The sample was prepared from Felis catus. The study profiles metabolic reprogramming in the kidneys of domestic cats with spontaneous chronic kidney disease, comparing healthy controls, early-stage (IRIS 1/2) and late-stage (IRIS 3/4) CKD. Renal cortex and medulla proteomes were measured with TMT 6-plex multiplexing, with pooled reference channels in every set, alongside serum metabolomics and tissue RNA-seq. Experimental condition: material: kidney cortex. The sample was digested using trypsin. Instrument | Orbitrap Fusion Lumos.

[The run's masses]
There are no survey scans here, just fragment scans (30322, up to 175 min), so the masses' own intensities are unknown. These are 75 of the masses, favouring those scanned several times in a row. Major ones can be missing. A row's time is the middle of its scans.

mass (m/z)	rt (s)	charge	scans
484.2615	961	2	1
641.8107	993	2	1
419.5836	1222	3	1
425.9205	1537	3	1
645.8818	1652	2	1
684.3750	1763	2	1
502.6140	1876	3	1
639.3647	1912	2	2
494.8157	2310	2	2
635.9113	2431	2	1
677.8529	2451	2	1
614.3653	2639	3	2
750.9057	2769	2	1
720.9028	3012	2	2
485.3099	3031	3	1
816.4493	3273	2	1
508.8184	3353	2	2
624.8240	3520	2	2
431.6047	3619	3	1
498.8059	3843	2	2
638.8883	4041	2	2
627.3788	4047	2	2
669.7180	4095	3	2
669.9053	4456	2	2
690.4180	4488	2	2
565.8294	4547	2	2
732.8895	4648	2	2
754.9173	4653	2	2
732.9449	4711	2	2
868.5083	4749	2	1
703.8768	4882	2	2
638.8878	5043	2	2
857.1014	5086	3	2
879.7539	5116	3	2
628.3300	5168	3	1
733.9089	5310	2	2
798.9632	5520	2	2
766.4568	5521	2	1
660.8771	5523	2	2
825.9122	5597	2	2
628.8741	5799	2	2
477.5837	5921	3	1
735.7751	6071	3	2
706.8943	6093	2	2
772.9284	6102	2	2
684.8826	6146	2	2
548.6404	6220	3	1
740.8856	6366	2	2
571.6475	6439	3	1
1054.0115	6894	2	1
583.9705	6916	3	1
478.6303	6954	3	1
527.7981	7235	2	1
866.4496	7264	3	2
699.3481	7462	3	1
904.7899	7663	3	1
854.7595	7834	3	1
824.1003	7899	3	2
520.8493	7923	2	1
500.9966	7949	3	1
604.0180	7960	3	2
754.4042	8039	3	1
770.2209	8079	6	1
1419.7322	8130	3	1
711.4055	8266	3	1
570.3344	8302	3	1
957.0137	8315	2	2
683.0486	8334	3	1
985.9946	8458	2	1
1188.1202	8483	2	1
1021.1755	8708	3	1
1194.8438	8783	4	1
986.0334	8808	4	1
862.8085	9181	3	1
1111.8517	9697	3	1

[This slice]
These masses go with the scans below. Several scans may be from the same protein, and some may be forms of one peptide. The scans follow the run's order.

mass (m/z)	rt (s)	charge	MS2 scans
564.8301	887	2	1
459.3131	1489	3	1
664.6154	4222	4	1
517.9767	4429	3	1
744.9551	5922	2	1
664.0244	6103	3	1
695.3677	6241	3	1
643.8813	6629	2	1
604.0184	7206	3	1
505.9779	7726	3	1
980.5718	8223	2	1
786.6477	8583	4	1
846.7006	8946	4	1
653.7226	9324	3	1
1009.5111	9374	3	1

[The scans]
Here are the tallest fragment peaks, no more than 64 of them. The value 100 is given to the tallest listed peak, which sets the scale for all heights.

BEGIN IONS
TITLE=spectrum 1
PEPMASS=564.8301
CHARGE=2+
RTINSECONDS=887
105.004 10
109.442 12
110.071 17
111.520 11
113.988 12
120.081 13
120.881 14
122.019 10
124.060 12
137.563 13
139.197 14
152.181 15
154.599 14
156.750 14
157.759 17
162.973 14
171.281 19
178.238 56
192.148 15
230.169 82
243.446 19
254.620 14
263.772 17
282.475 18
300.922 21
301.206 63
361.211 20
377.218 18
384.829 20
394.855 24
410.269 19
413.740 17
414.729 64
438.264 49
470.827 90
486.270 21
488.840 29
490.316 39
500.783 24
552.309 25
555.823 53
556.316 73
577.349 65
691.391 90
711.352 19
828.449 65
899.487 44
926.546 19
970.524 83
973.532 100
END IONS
Explained peaks:
  490.316 y_3
  577.349 y_4
  691.391 y_5
  828.449 y_6
  414.729 y_6^2
  301.206 b_1
  438.264 b_2
  552.309 b_3
  410.269 a_2
  555.823 precursor-H2O^2
  556.316 precursor-NH3^2
  110.071 immonium H
  230.169 whole tag
Best match: [TMT6plex]-AHNSGGK[TMT6plex], probability 99%
Source protein: Peroxiredoxin-5 (A0ABI7YRC6)

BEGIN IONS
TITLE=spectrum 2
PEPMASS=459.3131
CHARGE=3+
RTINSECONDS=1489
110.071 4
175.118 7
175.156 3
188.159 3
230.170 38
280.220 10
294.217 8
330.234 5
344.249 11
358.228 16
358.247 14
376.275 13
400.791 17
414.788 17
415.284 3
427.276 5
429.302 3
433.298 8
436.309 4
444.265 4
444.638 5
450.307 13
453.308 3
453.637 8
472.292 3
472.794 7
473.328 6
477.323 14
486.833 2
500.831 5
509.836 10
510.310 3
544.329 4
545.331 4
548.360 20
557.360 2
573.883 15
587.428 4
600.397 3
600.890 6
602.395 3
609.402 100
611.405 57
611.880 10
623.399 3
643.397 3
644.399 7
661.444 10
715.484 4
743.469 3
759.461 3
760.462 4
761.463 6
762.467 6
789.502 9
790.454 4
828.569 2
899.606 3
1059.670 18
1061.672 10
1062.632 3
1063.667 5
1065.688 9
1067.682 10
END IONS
Explained peaks:
  376.275 y_1
  548.360 y_3
  661.444 y_4
  789.502 y_6
  587.428 b_1
  294.217 b_1^2
  715.484 b_3
  358.247 b_3^2
  828.569 b_4
  414.788 b_4^2
  500.831 b_6^2
  429.302 y_2-H2O
  358.228 y_5-NH3^2
  453.308 precursor-H2O^3
  453.637 precursor-NH3^3
  230.170 whole tag
  415.284 b_4^2 isotope
Best match: [TMT6plex]-K[TMT6plex]GAITAK[TMT6plex], probability 85%; or [TMT6plex]-K[TMT6plex]GAIATK[TMT6plex], probability 5%
These differ by one swap of neighbours.
Source protein: ubiquitinyl hydrolase 1 (USP8, A0ABI7XGB8)

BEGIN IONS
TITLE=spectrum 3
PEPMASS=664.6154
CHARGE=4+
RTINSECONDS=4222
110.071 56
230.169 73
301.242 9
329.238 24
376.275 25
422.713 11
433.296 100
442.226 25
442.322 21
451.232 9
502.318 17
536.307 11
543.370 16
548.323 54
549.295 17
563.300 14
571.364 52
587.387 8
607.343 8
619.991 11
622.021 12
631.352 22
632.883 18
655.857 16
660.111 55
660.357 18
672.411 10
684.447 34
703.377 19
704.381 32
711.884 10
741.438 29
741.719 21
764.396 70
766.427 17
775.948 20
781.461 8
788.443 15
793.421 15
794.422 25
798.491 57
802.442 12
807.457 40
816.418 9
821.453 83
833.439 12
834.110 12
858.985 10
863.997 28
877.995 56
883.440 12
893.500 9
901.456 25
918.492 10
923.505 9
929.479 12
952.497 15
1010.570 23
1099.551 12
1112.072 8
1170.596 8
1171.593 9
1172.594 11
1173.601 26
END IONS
Explained peaks:
  376.275 y_1
  433.296 y_2
  548.323 y_3
  764.396 y_5
  901.456 y_6
  451.232 y_6^2
  549.295 y_10^3
  929.479 y_12^2
  619.991 y_12^3
  329.238 b_1
  442.322 b_2
  571.364 b_3
  684.447 b_4
  798.491 b_5
  1010.570 b_7
  741.438 b_9^2
  821.453 b_10^2
  877.995 b_11^2
  631.352 b_12^3
  703.377 b_14^3
  1112.072 b_15^2
  741.719 b_15^3
  883.440 y_6-H2O
  442.226 y_6-H2O^2
  781.461 b_5-NH3
  301.242 a_1
  543.370 a_3
  660.111 precursor-H2O^4
  660.357 precursor-NH3^4
  110.071 immonium H
  230.169 whole tag
Best match: [TMT6plex]-VIELNPDK[TMT6plex]NC[Carbamidomethyl]IHTDN[Deamidated]GK[TMT6plex], probability 99%
Source protein: FAD/NAD(P)-binding domain-containing protein (CBLIF, A0ABI7X8H4)

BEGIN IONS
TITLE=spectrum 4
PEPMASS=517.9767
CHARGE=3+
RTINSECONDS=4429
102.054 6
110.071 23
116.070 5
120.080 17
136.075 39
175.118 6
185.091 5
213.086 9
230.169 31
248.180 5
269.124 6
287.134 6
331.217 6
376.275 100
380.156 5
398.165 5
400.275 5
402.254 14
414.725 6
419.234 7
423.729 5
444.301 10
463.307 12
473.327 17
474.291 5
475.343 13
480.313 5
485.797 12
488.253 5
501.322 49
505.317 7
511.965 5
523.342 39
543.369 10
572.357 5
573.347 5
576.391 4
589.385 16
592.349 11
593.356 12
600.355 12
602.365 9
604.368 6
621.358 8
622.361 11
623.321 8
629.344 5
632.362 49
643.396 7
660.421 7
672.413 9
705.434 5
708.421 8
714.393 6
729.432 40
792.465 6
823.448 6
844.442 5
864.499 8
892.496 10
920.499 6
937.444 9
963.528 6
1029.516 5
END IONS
Explained peaks:
  376.275 y_1
  475.343 y_2
  589.385 y_3
  660.421 y_4
  331.217 b_1
  444.301 b_2
  543.369 b_3
  672.413 b_4
  729.432 b_5
  892.496 b_6
  963.528 b_7
  572.357 y_3-NH3
  643.396 y_4-NH3
  864.499 a_6
  102.054 immonium E
  136.075 immonium Y
  230.169 whole tag
Best match: [TMT6plex]-TIVEGYANVK[TMT6plex], probability 99%
Source protein: VPS50 subunit of EARP/GARPII complex (VPS50, A0ABI7WNQ4)

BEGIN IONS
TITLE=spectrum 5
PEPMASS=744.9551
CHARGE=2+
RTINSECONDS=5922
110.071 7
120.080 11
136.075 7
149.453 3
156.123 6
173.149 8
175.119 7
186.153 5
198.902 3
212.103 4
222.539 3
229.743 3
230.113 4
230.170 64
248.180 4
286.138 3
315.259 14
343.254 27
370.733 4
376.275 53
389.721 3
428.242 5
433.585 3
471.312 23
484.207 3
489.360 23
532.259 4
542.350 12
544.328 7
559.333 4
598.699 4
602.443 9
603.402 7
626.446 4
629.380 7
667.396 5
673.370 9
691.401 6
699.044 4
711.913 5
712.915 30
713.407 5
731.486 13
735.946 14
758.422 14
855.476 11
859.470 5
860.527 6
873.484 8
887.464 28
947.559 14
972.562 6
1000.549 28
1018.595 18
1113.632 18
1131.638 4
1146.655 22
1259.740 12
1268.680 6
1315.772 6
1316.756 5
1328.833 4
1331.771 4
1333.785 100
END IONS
Explained peaks:
  376.275 y_1
  489.360 y_2
  602.443 y_3
  731.486 y_4
  860.527 y_5
  947.559 y_6
  1018.595 y_7
  1146.655 y_8
  343.254 b_1
  471.312 b_2
  542.350 b_3
  629.380 b_4
  758.422 b_5
  887.464 b_6
  1000.549 b_7
  1113.632 b_8
  315.259 a_1
  859.470 a_6
  972.562 a_7
  735.946 precursor-H2O^2
  230.170 whole tag
Best match: [TMT6plex]-LQASEELLK[TMT6plex], probability 99%
Source protein: Nucleoside diphosphate kinase (NME2, A0ABI7Y4P9)

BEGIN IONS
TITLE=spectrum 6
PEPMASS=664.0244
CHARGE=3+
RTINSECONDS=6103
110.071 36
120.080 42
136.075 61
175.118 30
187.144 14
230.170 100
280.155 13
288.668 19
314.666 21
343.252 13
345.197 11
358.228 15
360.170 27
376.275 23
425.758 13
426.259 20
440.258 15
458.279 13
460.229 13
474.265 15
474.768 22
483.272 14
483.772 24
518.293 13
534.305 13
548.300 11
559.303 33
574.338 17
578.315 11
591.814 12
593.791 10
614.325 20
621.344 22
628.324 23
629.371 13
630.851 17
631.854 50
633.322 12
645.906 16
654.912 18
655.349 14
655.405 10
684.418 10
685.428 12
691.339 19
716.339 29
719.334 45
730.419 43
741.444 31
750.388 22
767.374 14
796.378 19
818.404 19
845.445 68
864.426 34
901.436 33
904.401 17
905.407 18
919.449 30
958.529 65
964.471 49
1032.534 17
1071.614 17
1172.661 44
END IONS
Explained peaks:
  175.118 y_1
  629.371 y_5
  730.419 y_6
  845.445 y_7
  958.529 y_8
  1071.614 y_9
  1172.661 y_10
  358.228 b_1
  559.303 b_3
  719.334 b_4
  818.404 b_5
  919.449 b_6
  1032.534 b_7
  901.436 b_6-H2O
  691.339 a_4
  230.170 whole tag
Best match: [TMT6plex]-QSNC[Carbamidomethyl]VTLLDTNQIVR, probability 99%
Source protein: VWFA domain-containing protein (VWA8, A0ABI7Y807)

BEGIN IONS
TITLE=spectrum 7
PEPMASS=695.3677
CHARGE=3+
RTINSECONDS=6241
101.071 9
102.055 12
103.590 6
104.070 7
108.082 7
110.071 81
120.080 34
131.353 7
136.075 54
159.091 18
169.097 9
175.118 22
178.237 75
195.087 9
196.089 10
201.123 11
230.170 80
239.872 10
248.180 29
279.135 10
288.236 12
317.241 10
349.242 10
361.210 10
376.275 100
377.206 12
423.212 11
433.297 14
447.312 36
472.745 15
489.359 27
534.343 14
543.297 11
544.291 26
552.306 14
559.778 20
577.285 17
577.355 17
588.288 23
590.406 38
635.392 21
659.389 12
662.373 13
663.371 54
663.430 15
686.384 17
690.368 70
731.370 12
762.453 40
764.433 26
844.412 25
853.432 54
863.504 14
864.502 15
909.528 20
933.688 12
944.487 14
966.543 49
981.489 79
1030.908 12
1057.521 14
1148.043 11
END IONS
Explained peaks:
  376.275 y_1
  489.359 y_2
  590.406 y_3
  762.453 y_5
  909.528 y_6
  966.543 y_7
  552.306 y_8^2
  361.210 b_1
  577.285 b_3
  690.368 b_4
  853.432 b_5
  981.489 b_6
  559.778 b_7^2
  588.288 b_8^2
  543.297 y_8-H2O^2
  662.373 a_4
  195.087 int HG
  201.123 int SL
  101.071 immonium Q
  102.055 immonium E
  110.071 immonium H
  120.080 immonium F
  136.075 immonium Y
  230.170 whole tag
Best match: [TMT6plex]-MESLYQHGFGDTIK[TMT6plex], probability 99%
Source protein: PNPLA domain-containing protein (PNPLA4, A0ABI7VWQ3)
Apparently also in the isolation window: [TMT6plex]-ADQWNVNYVETSAK[TMT6plex]/3 at m/z 695.03, with y_2 447.312, y_3 534.343, b_3 544.291, y_4 635.392, y_5 764.433, b_5 844.412, y_6 863.504, b_7 1057.521

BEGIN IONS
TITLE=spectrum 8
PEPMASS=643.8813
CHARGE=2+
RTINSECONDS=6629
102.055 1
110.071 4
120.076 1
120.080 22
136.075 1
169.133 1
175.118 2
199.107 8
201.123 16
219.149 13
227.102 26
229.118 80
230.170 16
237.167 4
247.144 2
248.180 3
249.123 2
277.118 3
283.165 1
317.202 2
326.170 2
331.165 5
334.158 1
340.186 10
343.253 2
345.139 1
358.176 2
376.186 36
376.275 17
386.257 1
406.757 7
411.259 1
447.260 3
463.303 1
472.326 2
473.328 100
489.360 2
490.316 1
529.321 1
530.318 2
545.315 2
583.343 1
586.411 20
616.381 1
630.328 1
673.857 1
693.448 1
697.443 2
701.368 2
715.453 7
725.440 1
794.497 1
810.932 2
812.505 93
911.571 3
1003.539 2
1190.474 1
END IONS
Explained peaks:
  376.275 y_1
  473.328 y_2
  586.411 y_3
  715.453 y_4
  812.505 y_5
  406.757 y_5^2
  911.571 y_6
  229.118 b_2
  376.186 b_3
  697.443 y_4-H2O
  794.497 y_5-H2O
  358.176 b_3-H2O
  201.123 a_2
  199.107 int PE-CO
  219.149 int FV-CO
  227.102 int PE
  247.144 int FV
  249.123 int EF-CO
  277.118 int EF
  326.170 int VPE
  340.186 int PEL
  102.055 immonium E
  120.080 immonium F
  230.170 whole tag
Best match: VEFVPELPK[TMT6plex], probability 99%
Source protein: medium-chain acyl-CoA ligase (ACSM1, A0ABI7Z394)

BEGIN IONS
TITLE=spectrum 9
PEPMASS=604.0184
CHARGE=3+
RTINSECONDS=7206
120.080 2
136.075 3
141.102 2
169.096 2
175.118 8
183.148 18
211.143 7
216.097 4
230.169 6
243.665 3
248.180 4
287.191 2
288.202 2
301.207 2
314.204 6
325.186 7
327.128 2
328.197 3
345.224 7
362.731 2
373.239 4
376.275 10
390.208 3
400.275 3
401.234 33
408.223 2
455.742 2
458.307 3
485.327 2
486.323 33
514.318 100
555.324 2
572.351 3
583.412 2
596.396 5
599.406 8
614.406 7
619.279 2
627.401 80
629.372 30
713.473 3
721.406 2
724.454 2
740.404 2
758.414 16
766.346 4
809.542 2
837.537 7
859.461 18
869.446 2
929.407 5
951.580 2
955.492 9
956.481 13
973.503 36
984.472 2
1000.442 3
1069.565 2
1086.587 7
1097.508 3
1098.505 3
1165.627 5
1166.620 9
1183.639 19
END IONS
Explained peaks:
  175.118 y_1
  288.202 y_2
  345.224 y_3
  458.307 y_4
  572.351 y_5
  629.372 y_6
  758.414 y_7
  859.461 y_8
  973.503 y_9
  1086.587 y_10
  1183.639 y_11
  287.191 b_1
  401.234 b_2
  514.318 b_3
  627.401 b_4
  724.454 b_5
  837.537 b_6
  951.580 b_7
  328.197 y_3-NH3
  555.324 y_5-NH3
  740.404 y_7-H2O
  955.492 y_9-H2O
  956.481 y_9-NH3
  1069.565 y_10-NH3
  1165.627 y_11-H2O
  1166.620 y_11-NH3
  373.239 a_2
  486.323 a_3
  599.406 a_4
  809.542 a_6
  183.148 int LP-CO
  211.143 int LP
  216.097 int NT
  325.186 int PIN
  230.169 whole tag
Best match: [TMT6plex]-GNILPINTEGNIGIR, probability 99%
Source protein: medium-chain acyl-CoA ligase (ACSM1, A0ABI7Z394)

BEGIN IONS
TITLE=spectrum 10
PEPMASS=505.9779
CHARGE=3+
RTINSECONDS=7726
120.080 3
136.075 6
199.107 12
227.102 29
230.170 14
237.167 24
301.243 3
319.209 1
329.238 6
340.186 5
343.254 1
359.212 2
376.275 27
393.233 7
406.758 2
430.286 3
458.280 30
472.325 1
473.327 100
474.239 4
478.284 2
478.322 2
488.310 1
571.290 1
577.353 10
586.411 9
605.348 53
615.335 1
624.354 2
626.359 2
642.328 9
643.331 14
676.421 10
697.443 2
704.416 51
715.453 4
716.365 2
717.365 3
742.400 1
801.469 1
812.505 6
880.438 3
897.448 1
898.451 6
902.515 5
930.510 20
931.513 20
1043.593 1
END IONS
Relative to scan 8, this peptide measures about 229.16 Da heavier. Recurring here: scan 8's y_1, y_2, y_3, y_4, y_5 and y_5^2. Shifted by that mass: that scan's b_2 to 458.280, b_3 to 605.348.
Explained peaks:
  376.275 y_1
  473.327 y_2
  237.167 y_2^2
  586.411 y_3
  715.453 y_4
  812.505 y_5
  406.758 y_5^2
  329.238 b_1
  458.280 b_2
  605.348 b_3
  704.416 b_4
  801.469 b_5
  930.510 b_6
  1043.593 b_7
  697.443 y_4-H2O
  301.243 a_1
  430.286 a_2
  577.353 a_3
  676.421 a_4
  902.515 a_6
  199.107 int PE-CO
  227.102 int PE
  340.186 int PEL
  120.080 immonium F
  230.170 whole tag
  931.513 b_6 isotope
Best match: [TMT6plex]-VEFVPELPK[TMT6plex], probability 99%
Source protein: medium-chain acyl-CoA ligase (ACSM1, A0ABI7Z394)

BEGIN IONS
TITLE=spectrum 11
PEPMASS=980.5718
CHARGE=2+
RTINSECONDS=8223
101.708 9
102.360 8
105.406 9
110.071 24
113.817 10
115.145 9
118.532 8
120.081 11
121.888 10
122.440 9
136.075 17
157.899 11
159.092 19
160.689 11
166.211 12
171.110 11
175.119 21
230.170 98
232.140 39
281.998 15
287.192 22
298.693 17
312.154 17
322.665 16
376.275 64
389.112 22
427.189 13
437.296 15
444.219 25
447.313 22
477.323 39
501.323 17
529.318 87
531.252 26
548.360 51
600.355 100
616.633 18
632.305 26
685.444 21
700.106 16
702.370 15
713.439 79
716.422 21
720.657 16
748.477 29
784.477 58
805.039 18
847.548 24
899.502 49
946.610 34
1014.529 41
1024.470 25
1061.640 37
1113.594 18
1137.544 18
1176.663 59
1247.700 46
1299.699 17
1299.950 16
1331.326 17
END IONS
Explained peaks:
  376.275 y_1
  477.323 y_2
  548.360 y_3
  748.477 y_5
  847.548 y_6
  946.610 y_7
  1061.640 y_8
  1176.663 y_9
  1247.700 y_10
  716.422 y_12^2
  287.192 b_1
  529.318 b_3
  600.355 b_4
  713.439 b_5
  784.477 b_6
  899.502 b_7
  1014.529 b_8
  1113.594 b_9
  1299.699 b_11
  501.323 a_3
  685.444 a_5
  230.170 whole tag
Best match: [TMT6plex]-GLEAIAN[Deamidated]DVVSLATK[TMT6plex], probability 99%
Source protein: Acetyltransferase component of pyruvate dehydrogenase complex (DLAT, A0ABI7ZC99)

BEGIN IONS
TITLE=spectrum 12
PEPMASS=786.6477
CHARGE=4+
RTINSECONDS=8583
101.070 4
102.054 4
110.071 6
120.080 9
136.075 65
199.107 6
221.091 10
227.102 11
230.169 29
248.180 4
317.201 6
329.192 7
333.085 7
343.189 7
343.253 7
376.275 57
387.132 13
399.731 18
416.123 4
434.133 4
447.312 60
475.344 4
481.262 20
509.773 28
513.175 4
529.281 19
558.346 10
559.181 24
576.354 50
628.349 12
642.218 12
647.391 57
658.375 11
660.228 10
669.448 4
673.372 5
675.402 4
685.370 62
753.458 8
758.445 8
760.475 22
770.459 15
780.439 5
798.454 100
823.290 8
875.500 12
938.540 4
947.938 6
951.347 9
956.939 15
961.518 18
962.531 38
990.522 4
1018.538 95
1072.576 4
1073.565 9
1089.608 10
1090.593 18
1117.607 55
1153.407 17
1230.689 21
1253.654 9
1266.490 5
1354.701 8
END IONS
Explained peaks:
  376.275 y_1
  447.312 y_2
  576.354 y_3
  647.391 y_4
  760.475 y_5
  875.500 y_6
  962.531 y_7
  1090.593 y_8
  1253.654 y_9
  1354.701 y_10
  956.939 y_15^2
  317.201 b_1
  529.281 b_3
  628.349 b_4
  685.370 b_5
  798.454 b_6
  961.518 b_7
  1018.538 b_8
  1117.607 b_9
  1230.689 b_10
  558.346 y_3-H2O
  1072.576 y_8-H2O
  1073.565 y_8-NH3
  947.938 y_15-H2O^2
  780.439 b_6-H2O
  770.459 a_6
  1089.608 a_9
  199.107 int PE-CO
  221.091 int YG
  227.102 int PE
  333.085 int C[Carbamidomethyl]GD
  387.132 int PEC[Carbamidomethyl]
  434.133 int C[Carbamidomethyl]GDT
  559.181 int PEC[Carbamidomethyl]GD
  660.228 int PEC[Carbamidomethyl]GDT
  101.070 immonium Q
  102.054 immonium E
  136.075 immonium Y
  230.169 whole tag
Best match: [TMT6plex]-SPDVGLYGVIPEC[Carbamidomethyl]GDTYQSDLAEAK[TMT6plex] isolated at M+1, probability 99%
Source protein: IQ motif containing GTPase activating protein 1 (IQGAP1, A0ABI7Y4J9)

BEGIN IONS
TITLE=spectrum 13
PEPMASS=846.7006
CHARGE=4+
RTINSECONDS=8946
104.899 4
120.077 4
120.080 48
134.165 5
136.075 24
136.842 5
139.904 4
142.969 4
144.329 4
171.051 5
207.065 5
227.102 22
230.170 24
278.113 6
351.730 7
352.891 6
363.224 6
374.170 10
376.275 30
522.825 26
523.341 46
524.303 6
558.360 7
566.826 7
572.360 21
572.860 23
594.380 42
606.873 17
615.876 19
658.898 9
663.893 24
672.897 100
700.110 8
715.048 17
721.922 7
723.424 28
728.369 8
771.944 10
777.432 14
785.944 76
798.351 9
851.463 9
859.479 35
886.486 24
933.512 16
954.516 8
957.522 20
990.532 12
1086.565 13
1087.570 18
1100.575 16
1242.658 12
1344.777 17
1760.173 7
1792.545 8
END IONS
Explained peaks:
  376.275 y_1
  523.341 y_2
  594.380 y_3
  723.424 y_4
  886.486 y_5
  957.522 y_6
  1086.565 y_7
  1242.658 y_9
  351.730 b_2^2
  522.825 b_6^2
  572.360 b_7^2
  615.876 b_8^2
  1344.777 b_9
  672.897 b_9^2
  785.944 b_11^2
  859.479 b_12^2
  606.873 b_8-H2O^2
  663.893 b_9-H2O^2
  777.432 b_11-NH3^2
  227.102 int PE
  278.113 int NY
  374.170 int PEF
  798.351 int PEFFNY
  120.080 immonium F
  136.075 immonium Y
  230.170 whole tag
  572.860 b_7^2 isotope
  1087.570 y_7 isotope
Best match: [TMT6plex]-K[TMT6plex]DITGAVSNPEFFNYGVEAYEAFK[TMT6plex], probability 99%
Source protein: N-ribosyldihydronicotinamide:quinone dehydrogenase 2 (NQO2, A0ABI7XSZ0)

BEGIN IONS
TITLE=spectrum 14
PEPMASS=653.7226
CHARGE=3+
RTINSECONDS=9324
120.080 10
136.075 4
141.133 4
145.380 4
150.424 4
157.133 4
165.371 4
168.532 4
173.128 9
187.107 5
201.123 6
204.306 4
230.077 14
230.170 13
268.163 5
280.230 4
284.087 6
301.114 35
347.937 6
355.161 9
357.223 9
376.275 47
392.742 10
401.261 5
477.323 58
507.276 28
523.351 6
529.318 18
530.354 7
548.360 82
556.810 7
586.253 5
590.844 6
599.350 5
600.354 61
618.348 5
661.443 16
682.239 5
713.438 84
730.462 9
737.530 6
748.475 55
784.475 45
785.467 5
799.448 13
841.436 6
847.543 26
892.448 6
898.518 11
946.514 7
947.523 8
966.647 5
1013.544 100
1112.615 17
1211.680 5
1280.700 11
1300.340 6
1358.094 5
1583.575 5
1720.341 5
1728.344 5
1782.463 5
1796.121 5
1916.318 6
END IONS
Against scan 11, the neutral mass is about 0.98 Da lighter. The peaks in common include that scan's b_4, b_5, b_6, y_1, y_2, y_3, y_5 and y_6. Moved by the same mass: scan 11's b_7 to 898.518, b_8 to 1013.544, b_9 to 1112.615.
Explained peaks:
  376.275 y_1
  477.323 y_2
  548.360 y_3
  661.443 y_4
  748.475 y_5
  847.543 y_6
  529.318 b_3
  600.354 b_4
  713.438 b_5
  784.475 b_6
  898.518 b_7
  1013.544 b_8
  1112.615 b_9
  1211.680 b_10
  530.354 y_3-H2O
  730.462 y_5-H2O
  1280.700 b_11-H2O
  173.128 int SL-CO
  187.107 int VS
  201.123 int SL
  230.077 int ND
  301.114 int AND
  230.170 whole tag
  785.467 b_6 isotope
Best match: [TMT6plex]-GLEAIANDVVSLATK[TMT6plex], probability 99%
Source protein: Acetyltransferase component of pyruvate dehydrogenase complex (DLAT, A0ABI7ZC99)

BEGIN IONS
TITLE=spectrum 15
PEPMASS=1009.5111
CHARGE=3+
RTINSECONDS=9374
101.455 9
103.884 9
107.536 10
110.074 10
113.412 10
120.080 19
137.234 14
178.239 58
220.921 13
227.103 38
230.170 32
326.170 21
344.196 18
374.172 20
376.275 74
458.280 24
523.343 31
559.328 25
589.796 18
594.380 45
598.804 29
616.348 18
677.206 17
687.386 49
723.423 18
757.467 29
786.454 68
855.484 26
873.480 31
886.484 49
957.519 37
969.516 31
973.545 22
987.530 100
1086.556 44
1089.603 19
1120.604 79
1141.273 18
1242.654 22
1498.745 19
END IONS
Relative to scan 13, this peptide measures about 357.26 Da lighter. The peaks in common include scan 13's y_1, y_2, y_3, y_4, y_5, y_6, y_7 and y_9. Moved by the same mass: that scan's b_9 to 987.530 (b_8 here).
Explained peaks:
  376.275 y_1
  523.343 y_2
  594.380 y_3
  723.423 y_4
  886.484 y_5
  957.519 y_6
  1086.556 y_7
  1242.654 y_9
  458.280 b_2
  559.328 b_3
  616.348 b_4
  687.386 b_5
  786.454 b_6
  873.480 b_7
  987.530 b_8
  969.516 b_8-H2O
  227.103 int PE
  374.172 int PEF
  120.080 immonium F
  230.170 whole tag
Best match: [TMT6plex]-DITGAVSNPEFFNYGVEAYEAFK[TMT6plex], probability 99%
Source protein: N-ribosyldihydronicotinamide:quinone dehydrogenase 2 (NQO2, A0ABI7XSZ0)

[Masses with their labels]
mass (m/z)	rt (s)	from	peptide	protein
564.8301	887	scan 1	[TMT6plex]-AHNSGGK[TMT6plex]	Peroxiredoxin-5 (A0ABI7YRC6)
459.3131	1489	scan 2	[TMT6plex]-K[TMT6plex]GAITAK[TMT6plex]	USP8
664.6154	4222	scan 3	[TMT6plex]-VIELNPDK[TMT6plex]NC[Carbamidomethyl]IHTDN[Deamidated]GK[TMT6plex]	CBLIF
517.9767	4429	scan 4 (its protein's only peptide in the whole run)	[TMT6plex]-TIVEGYANVK[TMT6plex]	VPS50 (rests on one peptide)
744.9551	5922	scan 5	[TMT6plex]-LQASEELLK[TMT6plex]	NME2
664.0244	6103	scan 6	[TMT6plex]-QSNC[Carbamidomethyl]VTLLDTNQIVR	VWA8
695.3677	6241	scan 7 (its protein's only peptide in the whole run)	[TMT6plex]-MESLYQHGFGDTIK[TMT6plex]	PNPLA4 (rests on one peptide)
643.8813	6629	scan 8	VEFVPELPK[TMT6plex]	ACSM1
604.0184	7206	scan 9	[TMT6plex]-GNILPINTEGNIGIR	ACSM1
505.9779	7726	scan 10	[TMT6plex]-VEFVPELPK[TMT6plex]	ACSM1
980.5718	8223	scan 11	[TMT6plex]-GLEAIAN[Deamidated]DVVSLATK[TMT6plex]	DLAT
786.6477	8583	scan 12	[TMT6plex]-SPDVGLYGVIPEC[Carbamidomethyl]GDTYQSDLAEAK[TMT6plex] isolated at M+1	IQGAP1
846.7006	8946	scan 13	[TMT6plex]-K[TMT6plex]DITGAVSNPEFFNYGVEAYEAFK[TMT6plex]	NQO2
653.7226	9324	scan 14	[TMT6plex]-GLEAIANDVVSLATK[TMT6plex]	DLAT
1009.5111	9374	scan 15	[TMT6plex]-DITGAVSNPEFFNYGVEAYEAFK[TMT6plex]	NQO2

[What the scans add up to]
- Scans 8, 9 and 10: 2 peptides of medium-chain acyl-CoA ligase (ACSM1, A0ABI7Z394). These scans cover residues 405-419 and 550-558 of its 577 residues.
- Scans 13 and 15: 2 peptides of N-ribosyldihydronicotinamide:quinone dehydrogenase 2 (NQO2, A0ABI7XSZ0). These scans cover residues 54-77 of its 231 residues.